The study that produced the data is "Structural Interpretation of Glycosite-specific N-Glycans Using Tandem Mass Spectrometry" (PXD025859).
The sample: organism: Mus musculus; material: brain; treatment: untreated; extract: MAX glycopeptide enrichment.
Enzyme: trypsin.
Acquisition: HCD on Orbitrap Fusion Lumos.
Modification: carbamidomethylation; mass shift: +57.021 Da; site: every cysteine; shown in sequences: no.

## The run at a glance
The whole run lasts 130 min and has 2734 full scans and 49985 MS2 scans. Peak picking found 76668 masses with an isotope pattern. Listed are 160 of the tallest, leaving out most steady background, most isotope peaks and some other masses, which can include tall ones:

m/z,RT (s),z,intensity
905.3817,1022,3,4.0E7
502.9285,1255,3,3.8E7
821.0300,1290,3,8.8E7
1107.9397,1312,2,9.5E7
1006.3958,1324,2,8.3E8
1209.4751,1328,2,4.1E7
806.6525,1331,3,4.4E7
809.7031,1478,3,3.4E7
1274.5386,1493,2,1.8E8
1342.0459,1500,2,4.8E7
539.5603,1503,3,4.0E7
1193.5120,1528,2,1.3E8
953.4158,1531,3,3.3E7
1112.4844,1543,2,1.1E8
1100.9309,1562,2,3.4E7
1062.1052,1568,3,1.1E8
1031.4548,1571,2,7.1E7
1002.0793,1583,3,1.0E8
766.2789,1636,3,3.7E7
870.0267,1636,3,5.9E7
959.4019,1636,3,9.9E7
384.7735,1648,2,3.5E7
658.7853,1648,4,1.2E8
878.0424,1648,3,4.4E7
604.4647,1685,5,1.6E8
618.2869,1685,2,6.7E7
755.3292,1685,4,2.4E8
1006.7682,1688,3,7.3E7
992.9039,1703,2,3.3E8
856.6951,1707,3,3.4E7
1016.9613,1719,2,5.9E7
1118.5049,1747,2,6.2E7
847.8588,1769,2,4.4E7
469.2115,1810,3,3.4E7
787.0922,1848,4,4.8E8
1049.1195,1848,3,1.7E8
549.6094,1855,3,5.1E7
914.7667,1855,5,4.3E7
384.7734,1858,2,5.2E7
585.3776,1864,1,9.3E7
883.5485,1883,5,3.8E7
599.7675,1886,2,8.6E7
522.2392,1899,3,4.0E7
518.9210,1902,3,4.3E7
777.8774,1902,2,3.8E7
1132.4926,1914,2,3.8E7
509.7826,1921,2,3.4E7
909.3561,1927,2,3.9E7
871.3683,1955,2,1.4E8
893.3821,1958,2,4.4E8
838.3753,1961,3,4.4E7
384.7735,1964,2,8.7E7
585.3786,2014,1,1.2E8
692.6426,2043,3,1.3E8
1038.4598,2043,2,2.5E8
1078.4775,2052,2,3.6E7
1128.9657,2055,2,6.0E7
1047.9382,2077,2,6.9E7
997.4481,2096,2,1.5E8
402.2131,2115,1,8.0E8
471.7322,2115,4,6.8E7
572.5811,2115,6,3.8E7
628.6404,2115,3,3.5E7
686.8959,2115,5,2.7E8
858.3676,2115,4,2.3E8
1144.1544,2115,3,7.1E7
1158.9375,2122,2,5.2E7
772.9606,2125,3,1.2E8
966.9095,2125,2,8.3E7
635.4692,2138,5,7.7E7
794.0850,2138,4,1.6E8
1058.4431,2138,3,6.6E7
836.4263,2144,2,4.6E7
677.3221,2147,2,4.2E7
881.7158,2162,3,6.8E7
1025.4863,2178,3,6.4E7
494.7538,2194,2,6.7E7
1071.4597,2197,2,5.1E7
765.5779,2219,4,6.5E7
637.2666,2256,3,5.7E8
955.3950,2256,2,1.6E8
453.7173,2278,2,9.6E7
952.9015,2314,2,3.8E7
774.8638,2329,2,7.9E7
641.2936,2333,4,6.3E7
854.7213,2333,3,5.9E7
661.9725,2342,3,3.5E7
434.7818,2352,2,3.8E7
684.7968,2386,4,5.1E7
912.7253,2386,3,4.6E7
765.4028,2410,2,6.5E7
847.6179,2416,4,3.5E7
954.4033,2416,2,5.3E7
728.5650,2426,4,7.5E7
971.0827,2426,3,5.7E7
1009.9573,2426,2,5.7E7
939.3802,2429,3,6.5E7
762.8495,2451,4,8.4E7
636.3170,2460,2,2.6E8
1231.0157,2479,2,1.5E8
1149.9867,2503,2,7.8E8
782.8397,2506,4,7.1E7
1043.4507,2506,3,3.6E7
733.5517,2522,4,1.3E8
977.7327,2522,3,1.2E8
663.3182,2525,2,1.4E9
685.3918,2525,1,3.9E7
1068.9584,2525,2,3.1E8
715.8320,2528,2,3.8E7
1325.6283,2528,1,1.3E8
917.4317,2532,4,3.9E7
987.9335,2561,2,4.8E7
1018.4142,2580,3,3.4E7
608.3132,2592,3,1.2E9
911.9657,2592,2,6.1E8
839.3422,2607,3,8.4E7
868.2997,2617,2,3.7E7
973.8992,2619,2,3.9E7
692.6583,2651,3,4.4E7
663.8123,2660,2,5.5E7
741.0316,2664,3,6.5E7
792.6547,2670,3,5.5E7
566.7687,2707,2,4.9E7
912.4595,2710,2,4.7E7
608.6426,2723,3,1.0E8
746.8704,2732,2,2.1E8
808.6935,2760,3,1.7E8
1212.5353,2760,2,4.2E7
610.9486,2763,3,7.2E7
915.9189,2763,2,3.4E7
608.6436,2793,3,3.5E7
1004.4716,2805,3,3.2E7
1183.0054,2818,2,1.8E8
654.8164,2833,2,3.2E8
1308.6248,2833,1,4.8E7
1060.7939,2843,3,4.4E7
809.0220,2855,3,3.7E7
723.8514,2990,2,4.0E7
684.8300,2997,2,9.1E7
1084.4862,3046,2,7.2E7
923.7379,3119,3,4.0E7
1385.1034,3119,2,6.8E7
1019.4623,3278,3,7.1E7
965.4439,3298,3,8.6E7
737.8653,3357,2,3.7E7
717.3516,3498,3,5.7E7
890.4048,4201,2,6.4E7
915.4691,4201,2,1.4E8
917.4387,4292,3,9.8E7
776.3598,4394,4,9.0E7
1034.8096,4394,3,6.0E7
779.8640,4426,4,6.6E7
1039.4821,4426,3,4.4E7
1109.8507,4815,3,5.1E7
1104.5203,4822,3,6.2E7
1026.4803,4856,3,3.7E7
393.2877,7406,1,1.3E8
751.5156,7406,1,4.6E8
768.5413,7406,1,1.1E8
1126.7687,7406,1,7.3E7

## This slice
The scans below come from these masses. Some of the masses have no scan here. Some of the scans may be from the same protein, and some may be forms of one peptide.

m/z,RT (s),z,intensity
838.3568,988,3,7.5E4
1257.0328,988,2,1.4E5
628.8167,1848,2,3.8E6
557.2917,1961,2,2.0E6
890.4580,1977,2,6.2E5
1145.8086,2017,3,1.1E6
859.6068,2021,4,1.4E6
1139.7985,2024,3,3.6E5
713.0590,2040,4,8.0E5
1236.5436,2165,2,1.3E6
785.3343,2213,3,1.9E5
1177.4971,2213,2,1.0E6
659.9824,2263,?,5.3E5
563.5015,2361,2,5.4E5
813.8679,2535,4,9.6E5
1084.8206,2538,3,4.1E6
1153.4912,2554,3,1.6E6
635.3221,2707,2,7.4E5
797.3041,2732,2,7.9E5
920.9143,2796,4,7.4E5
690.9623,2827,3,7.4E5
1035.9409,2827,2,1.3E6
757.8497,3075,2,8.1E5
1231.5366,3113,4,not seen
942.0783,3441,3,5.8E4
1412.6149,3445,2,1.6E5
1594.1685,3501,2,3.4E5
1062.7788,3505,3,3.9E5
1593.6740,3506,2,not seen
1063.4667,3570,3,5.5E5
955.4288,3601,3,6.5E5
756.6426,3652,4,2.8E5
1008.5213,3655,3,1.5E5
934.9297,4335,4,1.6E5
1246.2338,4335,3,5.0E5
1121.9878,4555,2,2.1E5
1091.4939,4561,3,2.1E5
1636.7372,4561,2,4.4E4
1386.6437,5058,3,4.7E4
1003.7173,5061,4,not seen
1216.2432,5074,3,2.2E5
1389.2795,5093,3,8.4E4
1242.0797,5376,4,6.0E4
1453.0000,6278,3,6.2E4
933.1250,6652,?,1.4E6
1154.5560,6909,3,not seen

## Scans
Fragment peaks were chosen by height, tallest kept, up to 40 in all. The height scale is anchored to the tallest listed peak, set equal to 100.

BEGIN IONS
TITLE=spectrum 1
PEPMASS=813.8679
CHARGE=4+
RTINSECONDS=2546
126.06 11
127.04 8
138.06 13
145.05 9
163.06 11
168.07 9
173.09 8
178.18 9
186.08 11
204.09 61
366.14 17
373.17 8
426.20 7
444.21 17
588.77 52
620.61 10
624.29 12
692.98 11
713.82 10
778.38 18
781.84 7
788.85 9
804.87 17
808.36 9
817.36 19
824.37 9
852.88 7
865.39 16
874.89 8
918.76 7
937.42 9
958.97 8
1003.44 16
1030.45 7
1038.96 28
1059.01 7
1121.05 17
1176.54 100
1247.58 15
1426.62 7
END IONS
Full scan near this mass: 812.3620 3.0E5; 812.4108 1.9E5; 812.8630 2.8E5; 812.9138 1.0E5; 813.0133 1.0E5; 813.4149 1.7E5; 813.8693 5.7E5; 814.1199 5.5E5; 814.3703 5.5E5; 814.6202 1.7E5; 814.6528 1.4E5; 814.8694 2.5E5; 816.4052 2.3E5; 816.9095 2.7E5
Identified fragments:
865.39,y8
1176.54,y11
588.77,y11^2+
173.09,b2
373.17,b4
444.21,b5
1247.58,b13
624.29,b13^2+
788.85,b16^2+
824.37,b17^2+
874.89,b18^2+
1003.44,b20^2+
1038.96,b21^2+
426.20,b5-H2O
1030.45,b21-NH3^2+
Shortlist: {"ATEAAPQPHEASGEAEATEQAPDVSEQADTSK": 0.90}

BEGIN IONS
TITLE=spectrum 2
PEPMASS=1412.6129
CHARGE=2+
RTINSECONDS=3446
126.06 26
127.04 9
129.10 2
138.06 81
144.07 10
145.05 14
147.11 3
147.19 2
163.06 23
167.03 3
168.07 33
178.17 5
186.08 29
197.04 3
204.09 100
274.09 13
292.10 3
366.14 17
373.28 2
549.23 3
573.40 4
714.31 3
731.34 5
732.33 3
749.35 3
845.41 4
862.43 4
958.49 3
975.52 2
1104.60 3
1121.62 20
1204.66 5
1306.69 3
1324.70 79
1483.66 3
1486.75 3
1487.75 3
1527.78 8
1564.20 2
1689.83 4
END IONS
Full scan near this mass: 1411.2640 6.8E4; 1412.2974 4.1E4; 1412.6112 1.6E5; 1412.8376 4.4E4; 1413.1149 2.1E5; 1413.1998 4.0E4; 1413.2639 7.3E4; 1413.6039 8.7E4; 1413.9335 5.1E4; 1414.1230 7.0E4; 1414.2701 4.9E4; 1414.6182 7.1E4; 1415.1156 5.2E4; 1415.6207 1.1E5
Identified fragments:
147.11,y1
373.28,y3
573.40,y5
549.23,b5
749.35,b7
862.43,b8
975.52,b9
129.10,y1-H2O
731.34,b7-H2O
732.33,b7-NH3
845.41,b8-NH3
958.49,b9-NH3
138.06,HexNAc fragment oxonium
144.07,HexNAc fragment oxonium
168.07,HexNAc-2H2O oxonium
186.08,HexNAc-H2O oxonium
204.09,HexNAc oxonium
366.14,HexHexNAc oxonium
1121.62,Y0
1324.70,Y1
1527.78,Y2
1689.83,Y3
Shortlist: {"SAENFTVLIK, glycosylated (about 1703 Da of glycan, composition uncertain)": 0.90}

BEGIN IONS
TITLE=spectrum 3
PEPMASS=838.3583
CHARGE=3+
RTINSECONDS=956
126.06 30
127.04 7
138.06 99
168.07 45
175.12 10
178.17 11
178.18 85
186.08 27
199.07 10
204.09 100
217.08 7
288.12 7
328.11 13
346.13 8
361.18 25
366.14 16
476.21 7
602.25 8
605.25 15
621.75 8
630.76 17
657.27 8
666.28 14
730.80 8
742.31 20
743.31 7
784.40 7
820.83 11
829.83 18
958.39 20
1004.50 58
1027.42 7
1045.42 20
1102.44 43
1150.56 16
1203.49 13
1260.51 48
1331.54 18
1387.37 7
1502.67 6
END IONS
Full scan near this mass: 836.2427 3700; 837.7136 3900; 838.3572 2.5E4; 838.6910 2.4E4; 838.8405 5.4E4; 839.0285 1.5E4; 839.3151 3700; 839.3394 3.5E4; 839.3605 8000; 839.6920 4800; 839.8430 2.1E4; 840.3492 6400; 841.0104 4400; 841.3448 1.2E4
Identified fragments:
175.12,y1
361.18,y3
476.21,y4
605.25,y5
742.31,y6
958.39,y8
1045.42,y9
1102.44,y10
1203.49,y11
602.25,y11^2+
1260.51,y12
630.76,y12^2+
1331.54,y13
666.28,y13^2+
730.80,y14^2+
621.75,y12-H2O^2+
657.27,y13-H2O^2+
829.83,y16-H2O^2+
288.12,int(SEA)
328.11,int(ESE-H2O)
346.13,int(ESE)
Shortlist: {"HDLSLDRESEAGTGSSEHEDGER": 0.90}

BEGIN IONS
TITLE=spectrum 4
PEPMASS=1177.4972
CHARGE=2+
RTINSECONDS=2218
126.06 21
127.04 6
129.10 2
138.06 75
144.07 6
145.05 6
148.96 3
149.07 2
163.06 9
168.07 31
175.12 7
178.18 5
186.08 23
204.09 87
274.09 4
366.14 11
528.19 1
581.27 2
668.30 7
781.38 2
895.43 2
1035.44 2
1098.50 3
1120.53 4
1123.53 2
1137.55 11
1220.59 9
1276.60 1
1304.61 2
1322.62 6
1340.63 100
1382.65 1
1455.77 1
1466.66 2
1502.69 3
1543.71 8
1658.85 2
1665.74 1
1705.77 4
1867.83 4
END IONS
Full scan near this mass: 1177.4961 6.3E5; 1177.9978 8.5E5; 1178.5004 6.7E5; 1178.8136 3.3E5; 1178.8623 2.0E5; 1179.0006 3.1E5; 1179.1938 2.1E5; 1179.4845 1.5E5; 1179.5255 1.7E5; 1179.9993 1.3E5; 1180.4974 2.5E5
Identified fragments:
175.12,y1
581.27,y4
668.30,y5
781.38,y6
895.43,y7
138.06,HexNAc fragment oxonium
144.07,HexNAc fragment oxonium
168.07,HexNAc-2H2O oxonium
186.08,HexNAc-H2O oxonium
204.09,HexNAc oxonium
366.14,HexHexNAc oxonium
528.19,Hex2HexNAc oxonium
1137.55,Y0
1340.63,Y1
1543.71,Y2
1705.77,Y3
1867.83,Y4
Shortlist: {"IENISYQDR plus an N-glycan near 1216 Da; its composition is open": 0.90}

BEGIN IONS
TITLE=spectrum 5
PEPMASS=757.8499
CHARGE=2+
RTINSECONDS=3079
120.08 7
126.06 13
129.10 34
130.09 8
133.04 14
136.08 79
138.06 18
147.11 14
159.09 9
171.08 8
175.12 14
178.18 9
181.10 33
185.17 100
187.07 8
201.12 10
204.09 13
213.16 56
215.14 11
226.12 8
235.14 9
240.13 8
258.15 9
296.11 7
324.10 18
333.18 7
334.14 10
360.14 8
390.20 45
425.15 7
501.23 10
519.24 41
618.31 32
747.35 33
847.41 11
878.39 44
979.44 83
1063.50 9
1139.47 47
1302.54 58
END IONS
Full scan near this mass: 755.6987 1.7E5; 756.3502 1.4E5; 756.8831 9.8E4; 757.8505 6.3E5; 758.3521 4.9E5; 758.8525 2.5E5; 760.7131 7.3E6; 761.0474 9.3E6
Identified fragments:
147.11,y1
333.18,y3
390.20,y4
519.24,y5
618.31,y6
747.35,y7
878.39,y8
979.44,y9
1139.47,y10
1302.54,y11
213.16,b2
129.10,y1-H2O
130.09,y1-NH3
258.15,y2-H2O
501.23,y5-H2O
185.17,a2
187.07,int(EG)
296.11,int(YC-CO)
324.10,int(YC)
425.15,int(YCT)
133.04,imm. C(cam)
136.08,imm. Y
Shortlist: {"IVYCTMEVEGGEK": 0.99}

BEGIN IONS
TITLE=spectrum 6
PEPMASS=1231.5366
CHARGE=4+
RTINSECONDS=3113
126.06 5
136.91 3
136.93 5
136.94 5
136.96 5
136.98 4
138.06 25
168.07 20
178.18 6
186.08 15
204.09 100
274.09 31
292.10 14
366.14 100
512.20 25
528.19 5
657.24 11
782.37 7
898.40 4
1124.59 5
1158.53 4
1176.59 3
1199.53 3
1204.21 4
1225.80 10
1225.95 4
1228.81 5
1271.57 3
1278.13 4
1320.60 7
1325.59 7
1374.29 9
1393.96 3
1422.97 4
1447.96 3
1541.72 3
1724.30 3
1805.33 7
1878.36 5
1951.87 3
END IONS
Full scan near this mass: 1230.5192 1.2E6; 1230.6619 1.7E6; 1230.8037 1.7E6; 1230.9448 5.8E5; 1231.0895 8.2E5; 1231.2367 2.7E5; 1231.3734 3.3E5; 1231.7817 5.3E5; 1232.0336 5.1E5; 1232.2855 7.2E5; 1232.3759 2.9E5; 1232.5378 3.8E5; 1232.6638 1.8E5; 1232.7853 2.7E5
Identified fragments: none made
Shortlist: unidentified

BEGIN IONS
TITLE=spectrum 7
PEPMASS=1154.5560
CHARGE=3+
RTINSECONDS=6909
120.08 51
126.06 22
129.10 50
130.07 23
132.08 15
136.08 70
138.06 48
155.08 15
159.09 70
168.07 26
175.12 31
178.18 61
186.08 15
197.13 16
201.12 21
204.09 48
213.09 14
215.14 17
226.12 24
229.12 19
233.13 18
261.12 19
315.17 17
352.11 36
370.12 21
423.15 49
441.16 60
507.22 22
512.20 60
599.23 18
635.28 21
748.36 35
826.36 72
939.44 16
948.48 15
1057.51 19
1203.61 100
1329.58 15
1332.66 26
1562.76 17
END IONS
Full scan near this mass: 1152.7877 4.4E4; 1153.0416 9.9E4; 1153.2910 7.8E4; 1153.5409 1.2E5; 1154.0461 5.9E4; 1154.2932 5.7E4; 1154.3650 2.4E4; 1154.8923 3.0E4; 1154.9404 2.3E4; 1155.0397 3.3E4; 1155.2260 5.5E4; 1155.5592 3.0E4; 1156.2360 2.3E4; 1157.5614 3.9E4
Identified fragments:
507.22,y4
635.28,y5
748.36,y6
948.48,y8
1203.61,y11
1332.66,y12
129.10,y1-H2O
155.08,b2-H3PO4
315.17,int(SNL)
120.08,imm. F
Shortlist: {"T(ph)ATAASNLIEVFVDGQSVM(ox)VEPGTTVLQACEK": 0.35, "TATAAS(ph)NLIEVFVDGQSVM(ox)VEPGTTVLQACEK": 0.15, "TAT(ph)AASNLIEVFVDGQSVM(ox)VEPGTTVLQACEK": 0.10}

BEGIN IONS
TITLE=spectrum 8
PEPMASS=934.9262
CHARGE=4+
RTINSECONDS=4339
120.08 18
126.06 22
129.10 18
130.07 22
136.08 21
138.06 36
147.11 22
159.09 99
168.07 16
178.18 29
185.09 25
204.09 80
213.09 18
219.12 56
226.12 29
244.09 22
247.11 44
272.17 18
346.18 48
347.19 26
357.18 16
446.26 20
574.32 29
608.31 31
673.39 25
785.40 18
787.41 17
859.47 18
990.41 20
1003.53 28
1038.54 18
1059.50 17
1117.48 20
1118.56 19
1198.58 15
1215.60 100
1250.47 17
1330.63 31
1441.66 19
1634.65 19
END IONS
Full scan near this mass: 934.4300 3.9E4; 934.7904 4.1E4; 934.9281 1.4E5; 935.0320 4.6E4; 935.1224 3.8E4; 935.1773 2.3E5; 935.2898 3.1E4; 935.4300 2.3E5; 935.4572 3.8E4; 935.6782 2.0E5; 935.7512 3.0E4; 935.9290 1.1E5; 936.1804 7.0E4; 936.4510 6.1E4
Identified fragments:
147.11,y1
347.19,y3
446.26,y4
574.32,y5
673.39,y6
859.47,y7
1003.53,y9
1118.56,y10
1215.60,y11
608.31,y11^2+
1330.63,y12
247.11,b2
346.18,b3
990.41,b20^2+
129.10,y1-H2O
1198.58,y11-NH3
1441.66,y13-NH3
219.12,a2
185.09,int(DP-CO)
213.09,int(DP)
244.09,int(QD)
357.18,int(IQD)
136.08,imm. Y
159.09,imm. W
Shortlist: {"M(ox)VVGGAQAGDSGTYHCTAAEWIQDPDGSWVQVAEK": 0.90}

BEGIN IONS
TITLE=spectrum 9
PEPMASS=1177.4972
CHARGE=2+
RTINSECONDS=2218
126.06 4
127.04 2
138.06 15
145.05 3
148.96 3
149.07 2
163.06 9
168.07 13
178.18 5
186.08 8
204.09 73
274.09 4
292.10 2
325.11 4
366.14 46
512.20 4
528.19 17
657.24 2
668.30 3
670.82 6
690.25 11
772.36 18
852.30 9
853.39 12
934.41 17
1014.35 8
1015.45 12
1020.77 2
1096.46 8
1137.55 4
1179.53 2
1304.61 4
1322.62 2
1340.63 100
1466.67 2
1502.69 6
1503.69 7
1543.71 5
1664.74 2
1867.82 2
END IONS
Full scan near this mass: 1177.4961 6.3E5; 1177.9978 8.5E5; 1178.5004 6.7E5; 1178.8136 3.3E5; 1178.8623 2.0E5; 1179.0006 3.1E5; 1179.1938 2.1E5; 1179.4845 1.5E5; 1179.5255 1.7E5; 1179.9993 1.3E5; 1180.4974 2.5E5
Identified fragments: none made
Shortlist: not identified

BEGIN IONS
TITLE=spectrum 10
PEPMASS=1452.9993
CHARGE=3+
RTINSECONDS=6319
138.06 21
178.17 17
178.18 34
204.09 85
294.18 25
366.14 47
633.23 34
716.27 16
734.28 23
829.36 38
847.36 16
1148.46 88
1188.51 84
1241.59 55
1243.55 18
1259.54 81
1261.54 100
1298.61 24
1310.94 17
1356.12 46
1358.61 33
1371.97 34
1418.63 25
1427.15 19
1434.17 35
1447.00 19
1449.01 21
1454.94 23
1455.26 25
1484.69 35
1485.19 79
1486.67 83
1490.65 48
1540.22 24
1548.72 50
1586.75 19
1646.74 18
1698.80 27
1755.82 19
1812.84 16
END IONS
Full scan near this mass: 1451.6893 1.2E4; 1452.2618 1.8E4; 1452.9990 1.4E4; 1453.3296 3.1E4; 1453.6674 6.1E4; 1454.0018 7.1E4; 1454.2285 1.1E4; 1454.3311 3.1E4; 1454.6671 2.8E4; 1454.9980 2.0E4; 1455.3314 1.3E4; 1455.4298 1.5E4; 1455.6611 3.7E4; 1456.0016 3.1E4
Identified fragments:
1755.82,y32^2+
847.36,b8
1188.51,b11
1259.54,b12
1358.61,b13
829.36,b8-H2O
1447.00,p-H2O^3+
Shortlist: {"(pyro)-QIADFMASTSH(ox)AVFPTSSMNFSMM(ox)TPINDLHTADSLNLAK": 0.10, "(pyro)-QIADFM(ox)ASTSHAVFPTSSMNFSMM(ox)TPINDLHTADSLNLAK": 0.10, "(pyro)-QIADFMASTSH(ox)AVFPTSSMNFSM(ox)MTPINDLHTADSLNLAK": 0.10, "(pyro)-QIADFMASTSH(ox)AVFPTSSM(ox)NFSMMTPINDLHTADSLNLAK": 0.05}

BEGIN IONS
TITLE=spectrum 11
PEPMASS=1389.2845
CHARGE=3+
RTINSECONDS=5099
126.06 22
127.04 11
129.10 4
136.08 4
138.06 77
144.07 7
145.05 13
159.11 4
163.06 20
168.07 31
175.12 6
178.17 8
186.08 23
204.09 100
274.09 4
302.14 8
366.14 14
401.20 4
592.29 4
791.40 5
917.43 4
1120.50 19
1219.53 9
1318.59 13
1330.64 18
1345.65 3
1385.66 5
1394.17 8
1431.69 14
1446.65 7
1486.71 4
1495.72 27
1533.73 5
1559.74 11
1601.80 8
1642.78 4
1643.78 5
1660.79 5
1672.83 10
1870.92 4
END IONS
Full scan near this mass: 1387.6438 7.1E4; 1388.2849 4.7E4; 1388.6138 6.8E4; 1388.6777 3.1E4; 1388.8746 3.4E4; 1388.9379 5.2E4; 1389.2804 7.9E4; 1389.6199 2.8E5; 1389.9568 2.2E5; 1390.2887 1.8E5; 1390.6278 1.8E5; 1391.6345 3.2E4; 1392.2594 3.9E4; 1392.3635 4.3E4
Identified fragments:
175.12,y1
592.29,y5
917.43,y8
302.14,b3
401.20,b4
791.40,b7
1219.53,b10
1318.59,b11
1446.65,b13
1559.74,b14
1660.79,b15
1870.92,b17
1642.78,b15-H2O
159.11,a2
138.06,HexNAc fragment oxonium
144.07,HexNAc fragment oxonium
168.07,HexNAc-2H2O oxonium
186.08,HexNAc-H2O oxonium
204.09,HexNAc oxonium
366.14,HexHexNAc oxonium
1394.17,Y0^2+
1495.72,Y1^2+
136.08,imm. Y
1643.78,b15-H2O M+1
Shortlist: {"SVDVYNIMCHVAGITPLPNNGSWSR plus an N-glycan near 1379 Da; its composition is open": 0.90}

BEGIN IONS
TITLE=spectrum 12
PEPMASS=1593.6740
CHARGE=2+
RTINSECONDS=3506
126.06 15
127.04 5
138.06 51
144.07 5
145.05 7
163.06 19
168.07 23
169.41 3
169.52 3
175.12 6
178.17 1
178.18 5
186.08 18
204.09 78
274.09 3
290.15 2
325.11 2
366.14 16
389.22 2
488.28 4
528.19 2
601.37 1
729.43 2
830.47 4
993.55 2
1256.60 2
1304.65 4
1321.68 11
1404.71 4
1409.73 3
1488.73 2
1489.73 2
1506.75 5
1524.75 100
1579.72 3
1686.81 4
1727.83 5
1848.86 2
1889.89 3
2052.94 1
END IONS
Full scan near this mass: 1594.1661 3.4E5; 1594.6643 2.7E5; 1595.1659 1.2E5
Identified fragments:
175.12,y1
290.15,y2
389.22,y3
488.28,y4
601.37,y5
729.43,y6
830.47,y7
993.55,y8
138.06,HexNAc fragment oxonium
144.07,HexNAc fragment oxonium
168.07,HexNAc-2H2O oxonium
186.08,HexNAc-H2O oxonium
204.09,HexNAc oxonium
366.14,HexHexNAc oxonium
528.19,Hex2HexNAc oxonium
1321.68,Y0
1524.75,Y1
1727.83,Y2
1889.89,Y3
Shortlist: {"DVNYTQIVVDR, glycosylated (about 1865 Da of glycan, composition uncertain)": 0.90}

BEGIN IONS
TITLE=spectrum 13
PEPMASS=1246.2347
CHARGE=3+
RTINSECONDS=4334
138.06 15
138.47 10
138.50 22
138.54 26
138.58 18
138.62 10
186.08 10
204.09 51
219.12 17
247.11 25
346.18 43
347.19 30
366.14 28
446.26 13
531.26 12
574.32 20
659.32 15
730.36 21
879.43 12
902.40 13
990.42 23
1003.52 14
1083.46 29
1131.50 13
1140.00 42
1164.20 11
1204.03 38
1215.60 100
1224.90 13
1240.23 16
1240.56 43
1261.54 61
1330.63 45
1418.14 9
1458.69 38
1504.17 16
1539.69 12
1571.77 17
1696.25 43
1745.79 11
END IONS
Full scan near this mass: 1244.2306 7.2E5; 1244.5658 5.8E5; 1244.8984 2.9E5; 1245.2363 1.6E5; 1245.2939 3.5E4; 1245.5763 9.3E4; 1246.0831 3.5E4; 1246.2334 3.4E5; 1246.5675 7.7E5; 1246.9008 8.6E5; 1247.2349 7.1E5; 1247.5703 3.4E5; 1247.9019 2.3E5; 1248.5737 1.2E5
The same neutral mass as scan 8, in a different charge state and at about the same time. The peaks in common include that scan's b3, b20^2+, y3, y4, y5, y9, y11 and y12.
Identified fragments:
347.19,y3
446.26,y4
574.32,y5
1003.52,y9
1215.60,y11
1330.63,y12
1458.69,y13
1571.77,y14
879.43,y15^2+
1418.14,y25^2+
1504.17,y27^2+
1539.69,y28^2+
1696.25,y32^2+
1745.79,y33^2+
1164.20,y33^3+
247.11,b2
346.18,b3
531.26,b6
659.32,b7
730.36,b8
902.40,b10
990.42,b20^2+
1083.46,b21^2+
1140.00,b22^2+
1204.03,b23^2+
1261.54,b24^2+
219.12,a2
1224.90,p-CH4SO^3+
1240.23,p-H2O^3+
1240.56,p-NH3^3+
Shortlist: {"M(ox)VVGGAQAGDSGTYHCTAAEWIQDPDGSWVQVAEK": 0.90}

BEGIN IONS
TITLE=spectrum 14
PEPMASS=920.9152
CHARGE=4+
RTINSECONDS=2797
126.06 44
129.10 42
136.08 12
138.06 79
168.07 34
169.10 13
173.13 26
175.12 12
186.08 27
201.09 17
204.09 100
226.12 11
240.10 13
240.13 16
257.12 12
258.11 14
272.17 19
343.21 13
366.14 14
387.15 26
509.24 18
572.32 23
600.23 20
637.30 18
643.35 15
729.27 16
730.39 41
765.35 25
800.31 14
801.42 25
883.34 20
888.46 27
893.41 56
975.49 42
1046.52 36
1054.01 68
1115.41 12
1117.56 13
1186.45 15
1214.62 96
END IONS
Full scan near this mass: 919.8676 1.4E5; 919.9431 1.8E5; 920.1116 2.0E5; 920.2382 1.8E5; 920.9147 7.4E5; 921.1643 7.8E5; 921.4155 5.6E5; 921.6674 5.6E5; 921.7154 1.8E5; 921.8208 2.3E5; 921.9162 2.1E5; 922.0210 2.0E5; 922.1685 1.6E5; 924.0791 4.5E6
Identified fragments:
175.12,y1
272.17,y2
343.21,y3
572.32,y6
643.35,y7
730.39,y8
801.42,y9
888.46,y10
975.49,y11
1046.52,y12
1117.56,y13
1214.62,y14
1054.01,y23^2+
258.11,b3
387.15,b4
1115.41,b12
1186.45,b13
240.10,b3-H2O
169.10,int(PA)
201.09,int(AE)
226.12,int(QP)
240.13,int(PAA)
257.12,int(QQ)
509.24,int(PPDAQ)
Shortlist: {"EGAEPGGSEGDEATASEPPDAQGAQQPAASSASASAAAPR": 0.90}

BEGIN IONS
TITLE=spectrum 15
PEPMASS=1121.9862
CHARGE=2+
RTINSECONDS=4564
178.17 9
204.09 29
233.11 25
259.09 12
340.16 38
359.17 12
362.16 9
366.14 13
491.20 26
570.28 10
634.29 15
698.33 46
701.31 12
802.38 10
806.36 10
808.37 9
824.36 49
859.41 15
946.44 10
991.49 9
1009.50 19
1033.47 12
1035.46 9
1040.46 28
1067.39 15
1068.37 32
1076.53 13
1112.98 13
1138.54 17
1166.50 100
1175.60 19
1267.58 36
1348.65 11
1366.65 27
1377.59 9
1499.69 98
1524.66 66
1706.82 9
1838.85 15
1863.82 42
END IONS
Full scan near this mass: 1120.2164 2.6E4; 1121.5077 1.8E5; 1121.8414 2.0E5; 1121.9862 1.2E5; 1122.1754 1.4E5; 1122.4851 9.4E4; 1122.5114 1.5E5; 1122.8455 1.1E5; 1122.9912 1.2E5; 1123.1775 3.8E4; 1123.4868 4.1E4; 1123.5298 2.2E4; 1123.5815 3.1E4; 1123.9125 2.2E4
Identified fragments: none made
Shortlist: unassigned

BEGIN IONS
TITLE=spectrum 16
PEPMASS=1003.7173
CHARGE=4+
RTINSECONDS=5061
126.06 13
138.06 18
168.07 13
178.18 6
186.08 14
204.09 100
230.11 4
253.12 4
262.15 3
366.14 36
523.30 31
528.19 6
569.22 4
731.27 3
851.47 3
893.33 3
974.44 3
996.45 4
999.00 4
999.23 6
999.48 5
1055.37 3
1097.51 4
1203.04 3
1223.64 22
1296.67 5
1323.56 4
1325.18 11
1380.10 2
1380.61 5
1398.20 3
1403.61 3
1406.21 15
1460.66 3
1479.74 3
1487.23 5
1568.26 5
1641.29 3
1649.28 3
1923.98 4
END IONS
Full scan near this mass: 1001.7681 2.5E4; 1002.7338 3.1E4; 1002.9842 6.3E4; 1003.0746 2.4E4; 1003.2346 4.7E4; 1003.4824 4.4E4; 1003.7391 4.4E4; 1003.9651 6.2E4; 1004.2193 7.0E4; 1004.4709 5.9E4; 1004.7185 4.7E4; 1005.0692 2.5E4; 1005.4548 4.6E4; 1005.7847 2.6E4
Identified fragments: none made
Shortlist: not identified

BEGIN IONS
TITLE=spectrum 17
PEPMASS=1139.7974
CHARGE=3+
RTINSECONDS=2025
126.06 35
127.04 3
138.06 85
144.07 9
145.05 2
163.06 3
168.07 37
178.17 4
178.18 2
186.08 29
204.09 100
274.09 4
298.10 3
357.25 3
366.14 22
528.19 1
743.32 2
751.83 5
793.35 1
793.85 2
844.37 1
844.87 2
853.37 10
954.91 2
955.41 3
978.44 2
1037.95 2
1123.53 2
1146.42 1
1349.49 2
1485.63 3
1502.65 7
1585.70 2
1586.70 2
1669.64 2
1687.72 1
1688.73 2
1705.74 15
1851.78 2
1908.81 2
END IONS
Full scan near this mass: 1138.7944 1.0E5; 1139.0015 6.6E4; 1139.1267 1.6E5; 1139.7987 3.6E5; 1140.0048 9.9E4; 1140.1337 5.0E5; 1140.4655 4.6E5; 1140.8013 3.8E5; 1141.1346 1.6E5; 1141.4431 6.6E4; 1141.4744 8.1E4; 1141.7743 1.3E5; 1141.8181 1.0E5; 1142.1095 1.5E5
Identified fragments:
357.25,y3
978.44,y8
298.10,b2
1146.42,b9
138.06,HexNAc fragment oxonium
144.07,HexNAc fragment oxonium
168.07,HexNAc-2H2O oxonium
186.08,HexNAc-H2O oxonium
204.09,HexNAc oxonium
366.14,HexHexNAc oxonium
528.19,Hex2HexNAc oxonium
751.83,Y0^2+
853.37,Y1^2+
954.91,Y2^2+
1502.65,Y0
1705.74,Y1
1851.78,Y1+Fuc
1908.81,Y2
955.41,Y2^2+ M+1
Shortlist: {"CHLNNSECMPIK carrying about 1915 Da of N-glycan of unsettled composition": 0.90}

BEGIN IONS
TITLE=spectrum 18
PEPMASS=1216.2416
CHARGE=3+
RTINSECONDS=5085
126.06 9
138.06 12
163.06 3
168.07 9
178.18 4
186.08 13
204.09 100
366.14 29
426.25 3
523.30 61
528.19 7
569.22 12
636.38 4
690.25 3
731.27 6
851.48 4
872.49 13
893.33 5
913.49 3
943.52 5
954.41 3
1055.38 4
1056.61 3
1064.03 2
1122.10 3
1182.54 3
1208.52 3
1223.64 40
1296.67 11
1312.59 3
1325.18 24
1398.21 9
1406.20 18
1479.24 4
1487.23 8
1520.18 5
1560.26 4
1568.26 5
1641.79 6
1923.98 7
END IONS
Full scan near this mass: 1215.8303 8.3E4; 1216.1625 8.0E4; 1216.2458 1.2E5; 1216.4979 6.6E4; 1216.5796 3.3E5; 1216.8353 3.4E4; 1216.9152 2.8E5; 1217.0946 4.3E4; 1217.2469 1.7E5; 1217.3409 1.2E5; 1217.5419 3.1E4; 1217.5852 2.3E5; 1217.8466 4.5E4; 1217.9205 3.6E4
Identified fragments: none made
Shortlist: no peptide assigned

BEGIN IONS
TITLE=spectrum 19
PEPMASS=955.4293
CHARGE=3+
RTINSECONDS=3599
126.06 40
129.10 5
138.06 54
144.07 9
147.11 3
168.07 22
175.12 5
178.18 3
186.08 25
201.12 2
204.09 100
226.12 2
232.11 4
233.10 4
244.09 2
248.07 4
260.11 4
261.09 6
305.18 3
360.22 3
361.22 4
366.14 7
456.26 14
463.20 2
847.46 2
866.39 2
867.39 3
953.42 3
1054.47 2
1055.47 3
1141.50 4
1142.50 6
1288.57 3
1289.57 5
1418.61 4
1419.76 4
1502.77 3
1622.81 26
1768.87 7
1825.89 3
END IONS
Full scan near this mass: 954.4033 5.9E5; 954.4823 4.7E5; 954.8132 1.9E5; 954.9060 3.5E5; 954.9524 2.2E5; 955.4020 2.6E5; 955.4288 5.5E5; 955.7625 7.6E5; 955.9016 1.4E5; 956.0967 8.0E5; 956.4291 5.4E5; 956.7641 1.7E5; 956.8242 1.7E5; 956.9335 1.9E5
Identified fragments: none made
Shortlist: none found

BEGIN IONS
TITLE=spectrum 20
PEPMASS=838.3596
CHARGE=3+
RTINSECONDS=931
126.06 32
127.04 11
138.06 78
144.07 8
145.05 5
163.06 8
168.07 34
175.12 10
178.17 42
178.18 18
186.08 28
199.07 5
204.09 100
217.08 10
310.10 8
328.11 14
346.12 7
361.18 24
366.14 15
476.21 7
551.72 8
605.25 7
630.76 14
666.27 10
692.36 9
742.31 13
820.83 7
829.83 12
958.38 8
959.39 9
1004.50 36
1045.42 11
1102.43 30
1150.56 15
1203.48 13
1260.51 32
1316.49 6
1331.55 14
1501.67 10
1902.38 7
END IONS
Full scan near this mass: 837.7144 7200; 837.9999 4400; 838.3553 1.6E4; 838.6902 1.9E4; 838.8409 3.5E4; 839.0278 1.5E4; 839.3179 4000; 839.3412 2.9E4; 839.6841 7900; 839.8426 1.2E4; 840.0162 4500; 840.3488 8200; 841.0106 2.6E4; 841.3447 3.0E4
The same precursor as scan 3 and at about the same time. Shared peaks include that scan's y8, y9, y10, y11, y12, y12^2+, y13 and y13^2+.
Identified fragments:
175.12,y1
361.18,y3
476.21,y4
605.25,y5
742.31,y6
958.38,y8
1045.42,y9
1102.43,y10
551.72,y10^2+
1203.48,y11
1260.51,y12
630.76,y12^2+
1331.55,y13
666.27,y13^2+
829.83,y16-H2O^2+
328.11,int(ESE-H2O)
346.12,int(ESE)
959.39,y8 M+1
Shortlist: {"HDLSLDRESEAGTGSSEHEDGER": 0.90}

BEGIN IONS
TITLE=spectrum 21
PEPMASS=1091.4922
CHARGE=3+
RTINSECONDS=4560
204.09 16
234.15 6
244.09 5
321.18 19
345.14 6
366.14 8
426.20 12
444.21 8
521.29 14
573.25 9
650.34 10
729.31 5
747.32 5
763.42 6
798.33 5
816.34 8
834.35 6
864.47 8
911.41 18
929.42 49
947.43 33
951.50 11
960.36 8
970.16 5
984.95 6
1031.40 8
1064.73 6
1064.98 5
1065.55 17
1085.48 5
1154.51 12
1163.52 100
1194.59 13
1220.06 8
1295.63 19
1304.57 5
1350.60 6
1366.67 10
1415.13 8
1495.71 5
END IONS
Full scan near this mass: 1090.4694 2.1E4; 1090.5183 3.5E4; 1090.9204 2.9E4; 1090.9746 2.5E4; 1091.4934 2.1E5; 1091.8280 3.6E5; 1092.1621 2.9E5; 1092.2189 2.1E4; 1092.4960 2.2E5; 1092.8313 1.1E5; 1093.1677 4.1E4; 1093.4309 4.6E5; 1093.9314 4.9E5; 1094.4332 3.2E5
Identified fragments:
234.15,y2
321.18,y3
521.29,y5
650.34,y6
763.42,y7
864.47,y8
951.50,y9
1065.55,y10
1194.59,y11
1295.63,y12
1366.67,y13
1495.71,y14
984.95,y18^2+
1163.52,y21^2+
1220.06,y22^2+
1350.60,y25^2+
1415.13,y26^2+
244.09,b2
345.14,b3
444.21,b4
573.25,b5
747.32,b7
834.35,b8
947.43,b9
1304.57,b12
1154.51,y21-H2O^2+
426.20,b4-H2O
729.31,b7-H2O
816.34,b8-H2O
929.42,b9-H2O
1085.48,p-H2O^3+
Shortlist: {"DQTVESSSLPMESQEEEATENSTLESLSSK": 0.99}

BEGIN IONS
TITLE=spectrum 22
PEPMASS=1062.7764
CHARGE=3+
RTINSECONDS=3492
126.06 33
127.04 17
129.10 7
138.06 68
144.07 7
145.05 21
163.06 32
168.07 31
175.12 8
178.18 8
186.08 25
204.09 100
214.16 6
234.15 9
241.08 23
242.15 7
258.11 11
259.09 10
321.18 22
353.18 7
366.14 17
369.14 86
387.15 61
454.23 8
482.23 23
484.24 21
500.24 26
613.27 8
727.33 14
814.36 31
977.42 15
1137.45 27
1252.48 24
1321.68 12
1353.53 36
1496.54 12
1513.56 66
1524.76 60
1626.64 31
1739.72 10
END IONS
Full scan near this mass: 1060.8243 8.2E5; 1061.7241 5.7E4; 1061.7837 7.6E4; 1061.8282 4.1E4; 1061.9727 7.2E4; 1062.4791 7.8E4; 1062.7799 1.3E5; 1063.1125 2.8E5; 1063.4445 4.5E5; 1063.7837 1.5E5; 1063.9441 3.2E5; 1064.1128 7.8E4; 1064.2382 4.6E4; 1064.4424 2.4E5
Identified fragments: none made
Shortlist: no confident match

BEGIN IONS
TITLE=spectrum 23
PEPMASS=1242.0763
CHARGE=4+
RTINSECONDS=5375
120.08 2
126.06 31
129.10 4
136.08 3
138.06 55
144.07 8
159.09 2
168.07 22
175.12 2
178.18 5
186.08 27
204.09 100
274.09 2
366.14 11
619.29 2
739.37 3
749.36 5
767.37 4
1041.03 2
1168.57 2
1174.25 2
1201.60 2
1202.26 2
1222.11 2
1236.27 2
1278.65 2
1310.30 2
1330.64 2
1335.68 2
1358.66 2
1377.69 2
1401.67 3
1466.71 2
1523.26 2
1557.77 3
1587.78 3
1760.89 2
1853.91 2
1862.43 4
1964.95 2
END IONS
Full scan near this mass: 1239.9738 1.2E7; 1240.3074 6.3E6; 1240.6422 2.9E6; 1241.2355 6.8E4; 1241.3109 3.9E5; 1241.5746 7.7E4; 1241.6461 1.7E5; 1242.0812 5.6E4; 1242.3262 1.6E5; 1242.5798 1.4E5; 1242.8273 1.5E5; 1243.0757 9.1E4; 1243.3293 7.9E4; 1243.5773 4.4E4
Identified fragments:
1377.69,y25^2+
767.37,b8
1201.60,b12
1557.77,b16
1041.03,b21^2+
1222.11,b24^2+
1278.65,b25^2+
1335.68,b26^2+
1466.71,b28^2+
1523.26,b29^2+
129.10,y1-H2O
749.36,b8-H2O
739.37,a8
138.06,HexNAc fragment oxonium
144.07,HexNAc fragment oxonium
168.07,HexNAc-2H2O oxonium
186.08,HexNAc-H2O oxonium
204.09,HexNAc oxonium
366.14,HexHexNAc oxonium
1174.25,Y0^3+
1760.89,Y0^2+
1862.43,Y1^2+
120.08,imm. F
Shortlist: {"SPSLASSHPSLHGALDTLTHATNFLNMMLQSNK carrying about 1445 Da of N-glycan of unsettled composition": 0.90}

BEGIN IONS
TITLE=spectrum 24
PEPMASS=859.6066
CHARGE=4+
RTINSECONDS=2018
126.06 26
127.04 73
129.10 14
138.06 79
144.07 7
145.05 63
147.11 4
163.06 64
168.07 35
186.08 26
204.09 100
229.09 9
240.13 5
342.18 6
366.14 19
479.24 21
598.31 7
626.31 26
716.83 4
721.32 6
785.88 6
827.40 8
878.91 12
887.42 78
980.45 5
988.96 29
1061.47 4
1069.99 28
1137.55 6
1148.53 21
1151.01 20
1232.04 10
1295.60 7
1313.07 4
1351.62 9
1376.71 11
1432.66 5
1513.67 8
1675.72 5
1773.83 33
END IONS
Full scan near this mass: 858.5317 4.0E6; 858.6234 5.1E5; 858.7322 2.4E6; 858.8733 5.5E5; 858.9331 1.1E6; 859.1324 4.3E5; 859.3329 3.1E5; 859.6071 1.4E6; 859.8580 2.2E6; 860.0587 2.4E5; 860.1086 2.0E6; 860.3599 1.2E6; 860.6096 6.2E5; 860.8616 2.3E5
Identified fragments:
229.09,b2
342.18,b3
479.24,b4
626.31,b5
1295.60,b11
598.31,a5
138.06,HexNAc fragment oxonium
144.07,HexNAc fragment oxonium
168.07,HexNAc-2H2O oxonium
186.08,HexNAc-H2O oxonium
204.09,HexNAc oxonium
366.14,HexHexNAc oxonium
785.88,Y0^2+
887.42,Y1^2+
988.96,Y2^2+
1069.99,Y3^2+
1151.01,Y4^2+
1232.04,Y5^2+
1773.83,Y1
Shortlist: {"NNIHFPGHN(HexNAc2Hex9)YTTR": 0.90}

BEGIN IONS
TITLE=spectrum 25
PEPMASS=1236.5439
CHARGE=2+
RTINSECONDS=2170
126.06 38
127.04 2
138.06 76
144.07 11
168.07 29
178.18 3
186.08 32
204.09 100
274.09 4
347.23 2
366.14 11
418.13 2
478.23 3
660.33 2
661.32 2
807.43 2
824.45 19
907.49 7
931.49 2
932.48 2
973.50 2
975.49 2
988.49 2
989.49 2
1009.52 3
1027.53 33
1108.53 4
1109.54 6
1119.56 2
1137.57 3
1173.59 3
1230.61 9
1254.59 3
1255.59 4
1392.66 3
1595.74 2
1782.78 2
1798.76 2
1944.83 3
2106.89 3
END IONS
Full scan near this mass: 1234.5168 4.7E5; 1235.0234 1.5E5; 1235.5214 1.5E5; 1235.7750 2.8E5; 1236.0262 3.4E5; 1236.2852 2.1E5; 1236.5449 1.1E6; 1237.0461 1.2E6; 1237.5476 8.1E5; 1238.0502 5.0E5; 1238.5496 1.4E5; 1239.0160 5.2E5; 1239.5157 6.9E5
Identified fragments: none made
Shortlist: unassigned

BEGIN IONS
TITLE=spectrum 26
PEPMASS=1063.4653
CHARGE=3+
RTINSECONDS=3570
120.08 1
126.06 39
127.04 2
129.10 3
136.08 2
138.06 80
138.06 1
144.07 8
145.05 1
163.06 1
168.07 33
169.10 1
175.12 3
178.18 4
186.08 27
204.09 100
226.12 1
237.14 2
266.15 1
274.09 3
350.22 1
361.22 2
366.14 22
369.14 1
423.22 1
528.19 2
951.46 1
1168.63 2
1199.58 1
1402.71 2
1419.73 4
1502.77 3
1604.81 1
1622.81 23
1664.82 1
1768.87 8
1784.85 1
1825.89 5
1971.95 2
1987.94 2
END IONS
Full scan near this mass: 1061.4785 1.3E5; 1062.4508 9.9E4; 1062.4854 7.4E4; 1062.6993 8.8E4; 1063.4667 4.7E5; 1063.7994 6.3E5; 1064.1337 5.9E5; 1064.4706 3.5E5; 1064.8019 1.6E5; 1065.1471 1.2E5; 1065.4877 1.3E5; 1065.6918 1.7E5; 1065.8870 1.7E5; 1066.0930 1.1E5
Identified fragments: none made
Shortlist: no reliable match

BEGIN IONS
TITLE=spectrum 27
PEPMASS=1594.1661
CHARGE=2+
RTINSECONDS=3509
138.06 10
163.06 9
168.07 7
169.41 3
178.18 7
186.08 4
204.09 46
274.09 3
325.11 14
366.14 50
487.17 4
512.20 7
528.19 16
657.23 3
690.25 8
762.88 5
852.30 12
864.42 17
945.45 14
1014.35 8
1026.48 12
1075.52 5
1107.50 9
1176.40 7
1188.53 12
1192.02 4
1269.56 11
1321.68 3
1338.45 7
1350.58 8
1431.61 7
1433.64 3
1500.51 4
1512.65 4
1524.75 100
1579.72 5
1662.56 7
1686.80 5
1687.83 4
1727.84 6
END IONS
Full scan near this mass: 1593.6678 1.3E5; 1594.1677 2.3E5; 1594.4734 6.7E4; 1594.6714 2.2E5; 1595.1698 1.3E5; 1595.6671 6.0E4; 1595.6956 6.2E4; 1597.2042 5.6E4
Identified fragments: none made
Shortlist: unidentified

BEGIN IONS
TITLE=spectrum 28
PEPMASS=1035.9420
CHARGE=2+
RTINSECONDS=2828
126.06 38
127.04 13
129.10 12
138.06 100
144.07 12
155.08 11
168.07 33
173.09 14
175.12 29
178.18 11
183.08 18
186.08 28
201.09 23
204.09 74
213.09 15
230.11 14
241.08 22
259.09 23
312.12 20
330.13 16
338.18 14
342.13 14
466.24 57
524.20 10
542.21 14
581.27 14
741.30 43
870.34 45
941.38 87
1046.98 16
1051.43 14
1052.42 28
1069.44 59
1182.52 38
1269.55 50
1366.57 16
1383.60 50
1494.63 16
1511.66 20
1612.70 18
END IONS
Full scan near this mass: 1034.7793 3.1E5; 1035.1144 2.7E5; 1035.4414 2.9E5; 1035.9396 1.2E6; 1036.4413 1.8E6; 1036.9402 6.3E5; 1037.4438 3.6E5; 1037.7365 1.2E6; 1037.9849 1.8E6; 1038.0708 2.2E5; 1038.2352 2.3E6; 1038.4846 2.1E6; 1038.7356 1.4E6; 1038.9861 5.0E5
Identified fragments:
175.12,y1
338.18,y2
466.24,y3
581.27,y4
741.30,y5
870.34,y6
941.38,y7
1069.44,y8
1182.52,y9
1269.55,y10
1383.60,y11
1511.66,y12
1612.70,y13
201.09,b2
330.13,b3
1051.43,y8-H2O
1052.42,y8-NH3
1366.57,y11-NH3
1494.63,y12-NH3
183.08,b2-H2O
312.12,b3-H2O
542.21,b5-H2O
173.09,a2
230.11,int(TQ)
241.08,int(EE-H2O)
259.09,int(EE)
Shortlist: {"EAEETQNSLQAECDQYR": 0.99}

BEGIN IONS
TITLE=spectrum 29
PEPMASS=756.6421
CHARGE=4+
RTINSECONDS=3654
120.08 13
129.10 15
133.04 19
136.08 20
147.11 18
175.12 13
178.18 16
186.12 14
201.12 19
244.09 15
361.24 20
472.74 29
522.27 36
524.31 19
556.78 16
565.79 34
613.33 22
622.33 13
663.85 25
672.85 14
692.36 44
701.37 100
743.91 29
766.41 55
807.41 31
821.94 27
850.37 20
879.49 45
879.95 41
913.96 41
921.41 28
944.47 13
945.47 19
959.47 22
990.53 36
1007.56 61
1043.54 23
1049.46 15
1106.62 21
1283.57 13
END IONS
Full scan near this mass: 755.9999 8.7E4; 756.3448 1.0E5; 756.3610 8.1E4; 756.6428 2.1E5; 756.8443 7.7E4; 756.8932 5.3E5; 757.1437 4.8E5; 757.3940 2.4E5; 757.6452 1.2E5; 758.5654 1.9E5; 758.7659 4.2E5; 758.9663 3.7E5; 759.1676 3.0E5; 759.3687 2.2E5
Identified fragments:
147.11,y1
361.24,y3
524.31,y4
766.41,y6
879.49,y7
1007.56,y8
1106.62,y9
807.41,b7
944.47,b8
472.74,b8^2+
1043.54,b9
522.27,b9^2+
565.79,b10^2+
622.33,b11^2+
672.85,b12^2+
701.37,b13^2+
821.94,b15^2+
959.47,b17^2+
129.10,y1-H2O
990.53,y8-NH3
556.78,b10-H2O^2+
613.33,b11-H2O^2+
663.85,b12-H2O^2+
692.36,b13-H2O^2+
201.12,int(TV)
244.09,int(QD)
133.04,imm. C(cam)
136.08,imm. Y
Shortlist: {"RPTVESHHVSITGLQDCVQLNQYTLK": 0.99}

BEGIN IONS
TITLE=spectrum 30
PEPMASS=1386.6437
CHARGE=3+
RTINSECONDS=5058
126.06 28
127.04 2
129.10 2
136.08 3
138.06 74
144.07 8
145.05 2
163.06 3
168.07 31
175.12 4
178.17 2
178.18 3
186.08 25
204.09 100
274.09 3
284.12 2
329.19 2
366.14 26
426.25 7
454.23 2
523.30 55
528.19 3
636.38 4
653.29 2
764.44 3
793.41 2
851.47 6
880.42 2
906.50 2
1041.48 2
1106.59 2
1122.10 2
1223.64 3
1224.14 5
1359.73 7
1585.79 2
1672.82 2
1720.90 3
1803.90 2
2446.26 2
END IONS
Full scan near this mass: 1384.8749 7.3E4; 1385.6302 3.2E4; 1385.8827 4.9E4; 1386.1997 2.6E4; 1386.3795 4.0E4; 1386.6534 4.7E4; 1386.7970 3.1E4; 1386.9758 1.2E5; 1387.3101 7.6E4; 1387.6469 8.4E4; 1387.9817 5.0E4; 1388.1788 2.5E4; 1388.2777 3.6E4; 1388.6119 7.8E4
Identified fragments:
175.12,y1
329.19,y3
426.25,y4
523.30,y5
636.38,y6
764.44,y8
851.47,y9
454.23,b5
793.41,b8
906.50,b9
1720.90,b17
138.06,HexNAc fragment oxonium
144.07,HexNAc fragment oxonium
168.07,HexNAc-2H2O oxonium
186.08,HexNAc-H2O oxonium
204.09,HexNAc oxonium
366.14,HexHexNAc oxonium
528.19,Hex2HexNAc oxonium
1122.10,Y0^2+
1223.64,Y1^2+
2446.26,Y1
284.12,int(PGE)
1224.14,Y1^2+ M+1
Shortlist: {"IGPGEPLELLCNVSGALPPPGR with an N-glycan of about 1915 Da, composition not settled": 0.90}

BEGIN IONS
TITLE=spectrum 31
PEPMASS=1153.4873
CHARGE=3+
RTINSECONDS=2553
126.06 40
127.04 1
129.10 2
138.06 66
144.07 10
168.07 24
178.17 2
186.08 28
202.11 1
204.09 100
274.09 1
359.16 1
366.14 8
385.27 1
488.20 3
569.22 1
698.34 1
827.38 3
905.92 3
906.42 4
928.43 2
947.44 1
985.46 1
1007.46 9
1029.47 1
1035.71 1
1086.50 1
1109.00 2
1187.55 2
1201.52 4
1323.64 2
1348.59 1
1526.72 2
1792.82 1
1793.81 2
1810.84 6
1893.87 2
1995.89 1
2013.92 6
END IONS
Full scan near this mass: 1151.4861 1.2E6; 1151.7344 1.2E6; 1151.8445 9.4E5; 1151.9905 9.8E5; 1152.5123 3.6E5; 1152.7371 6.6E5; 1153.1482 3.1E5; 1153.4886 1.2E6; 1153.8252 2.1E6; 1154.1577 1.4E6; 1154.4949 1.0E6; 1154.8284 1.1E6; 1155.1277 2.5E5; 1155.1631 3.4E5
Identified fragments:
1323.64,y12
359.16,b3
488.20,b4
698.34,b6
827.38,b7
928.43,b8
1029.47,b9
1086.50,b10
1201.52,b11
1348.59,b12
129.10,y1-H2O
138.06,HexNAc fragment oxonium
144.07,HexNAc fragment oxonium
168.07,HexNAc-2H2O oxonium
186.08,HexNAc-H2O oxonium
204.09,HexNAc oxonium
366.14,HexHexNAc oxonium
905.92,Y0^2+
1007.46,Y1^2+
1109.00,Y2^2+
1810.84,Y0
2013.92,Y1
906.42,Y0^2+ M+1
Shortlist: {"KDDEPLETTGDFNTTK with an N-glycan of about 1648 Da, composition not settled": 0.90}

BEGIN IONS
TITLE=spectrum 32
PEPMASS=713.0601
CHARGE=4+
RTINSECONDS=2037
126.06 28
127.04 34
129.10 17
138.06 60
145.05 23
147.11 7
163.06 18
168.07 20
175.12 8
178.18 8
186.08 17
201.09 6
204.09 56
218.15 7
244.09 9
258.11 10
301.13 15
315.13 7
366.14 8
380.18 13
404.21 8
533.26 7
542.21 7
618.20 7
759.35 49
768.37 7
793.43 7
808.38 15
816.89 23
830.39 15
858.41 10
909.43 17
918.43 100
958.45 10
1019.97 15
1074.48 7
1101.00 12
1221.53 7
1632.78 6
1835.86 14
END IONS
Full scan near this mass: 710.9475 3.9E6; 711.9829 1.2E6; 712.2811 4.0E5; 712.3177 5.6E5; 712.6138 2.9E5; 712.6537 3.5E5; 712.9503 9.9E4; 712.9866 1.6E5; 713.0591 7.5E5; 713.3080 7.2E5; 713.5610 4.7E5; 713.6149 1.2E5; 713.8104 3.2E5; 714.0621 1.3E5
Identified fragments: none made
Shortlist: none found

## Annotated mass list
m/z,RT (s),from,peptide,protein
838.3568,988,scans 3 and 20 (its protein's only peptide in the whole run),HDLSLDRESEAGTGSSEHEDGER,DMXL2 (rests on one peptide)
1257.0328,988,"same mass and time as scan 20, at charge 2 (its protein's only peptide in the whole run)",HDLSLDRESEAGTGSSEHEDGER,DMXL2 (rests on one peptide)
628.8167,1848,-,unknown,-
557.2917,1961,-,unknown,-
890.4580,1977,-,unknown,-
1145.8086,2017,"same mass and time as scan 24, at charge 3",NNIHFPGHN(HexNAc2Hex9)YTTR,P2rx7
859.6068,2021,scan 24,NNIHFPGHN(HexNAc2Hex9)YTTR,P2rx7
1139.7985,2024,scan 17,CHLNNSECMPIK carrying about 1915 Da of N-glycan of unsettled composition,Gpr158
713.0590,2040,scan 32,unknown,-
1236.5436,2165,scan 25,unknown,-
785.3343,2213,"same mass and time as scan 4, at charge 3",IENISYQDR plus an N-glycan near 1216 Da; its composition is open,Chl1
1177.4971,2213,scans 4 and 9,"IENISYQDR, glycosylated (about 1216 Da of glycan, composition uncertain)",Chl1
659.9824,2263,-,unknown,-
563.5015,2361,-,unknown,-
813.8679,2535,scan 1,ATEAAPQPHEASGEAEATEQAPDVSEQADTSK,Ccar2
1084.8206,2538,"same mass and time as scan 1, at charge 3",ATEAAPQPHEASGEAEATEQAPDVSEQADTSK,Ccar2
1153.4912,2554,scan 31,"KDDEPLETTGDFNTTK with an N-glycan of about 1648 Da, composition not settled",Emb
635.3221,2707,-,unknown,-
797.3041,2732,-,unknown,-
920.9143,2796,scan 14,EGAEPGGSEGDEATASEPPDAQGAQQPAASSASASAAAPR,Ccdc177
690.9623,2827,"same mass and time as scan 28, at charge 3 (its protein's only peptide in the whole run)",EAEETQNSLQAECDQYR,Rrbp1 (rests on one peptide)
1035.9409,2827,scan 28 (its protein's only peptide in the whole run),EAEETQNSLQAECDQYR,Rrbp1 (rests on one peptide)
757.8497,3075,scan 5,IVYCTMEVEGGEK,Cadps (or a close relative)
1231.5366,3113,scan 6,unknown,-
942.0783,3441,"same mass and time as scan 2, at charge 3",SAENFTVLIK plus an N-glycan near 1703 Da; its composition is open,P2rx7
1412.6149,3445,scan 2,"SAENFTVLIK, glycosylated (about 1703 Da of glycan, composition uncertain)",P2rx7
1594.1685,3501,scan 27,unknown,-
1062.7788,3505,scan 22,unknown,-
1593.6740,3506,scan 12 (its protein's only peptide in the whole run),DVNYTQIVVDR carrying about 1865 Da of N-glycan of unsettled composition,Sema4d (rests on one peptide)
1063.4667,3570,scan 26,unknown,-
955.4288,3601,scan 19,unknown,-
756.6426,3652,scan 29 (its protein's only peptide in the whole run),RPTVESHHVSITGLQDCVQLNQYTLK,Camkk2 (rests on one peptide)
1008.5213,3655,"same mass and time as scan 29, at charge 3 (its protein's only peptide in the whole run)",RPTVESHHVSITGLQDCVQLNQYTLK,Camkk2 (rests on one peptide)
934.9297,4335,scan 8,M(ox)VVGGAQAGDSGTYHCTAAEWIQDPDGSWVQVAEK,Igsf8
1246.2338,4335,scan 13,M(ox)VVGGAQAGDSGTYHCTAAEWIQDPDGSWVQVAEK,Igsf8
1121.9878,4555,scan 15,unknown,-
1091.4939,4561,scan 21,DQTVESSSLPMESQEEEATENSTLESLSSK,Gpr158
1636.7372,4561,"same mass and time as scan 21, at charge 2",DQTVESSSLPMESQEEEATENSTLESLSSK,Gpr158
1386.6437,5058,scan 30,"IGPGEPLELLCNVSGALPPPGR, glycosylated (about 1915 Da of glycan, composition uncertain)",Igsf8
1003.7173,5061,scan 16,unknown,-
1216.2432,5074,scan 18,unknown,-
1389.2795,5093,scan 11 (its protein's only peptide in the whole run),SVDVYNIMCHVAGITPLPNNGSWSR plus an N-glycan near 1379 Da; its composition is open,Enpp6 (rests on one peptide)
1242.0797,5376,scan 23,SPSLASSHPSLHGALDTLTHATNFLNMMLQSNK carrying about 1445 Da of N-glycan of unsettled composition,Gpr158
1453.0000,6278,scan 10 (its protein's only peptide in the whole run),(pyro)-QIADFMASTSH(ox)AVFPTSSMNFSMM(ox)TPINDLHTADSLNLAK (only a guess),"ADD2, if the peptide is right (rests on one peptide)"
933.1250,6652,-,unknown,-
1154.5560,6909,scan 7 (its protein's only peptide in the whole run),T(ph)ATAASNLIEVFVDGQSVM(ox)VEPGTTVLQACEK (only a guess),"NDUFS1, if the peptide is right (rests on one peptide)"

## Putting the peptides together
- Scans 2 and 24: 2 peptides of P2X purinoceptor 7 (P2rx7, Q9Z1M0). These scans cover residues 184-206 of its 595 residues.
- Scans 8, 13 and 30: 2 peptides of Immunoglobulin superfamily member 8 (Igsf8, Q8R366). These scans cover residues 253-287 and 314-335 of its 611 residues.
- Scans 17, 21 and 23: 3 peptides of Metabotropic glycine receptor (Gpr158, Q8C419). These scans cover residues 112-144, 330-341 and 826-855 of its 1200 residues.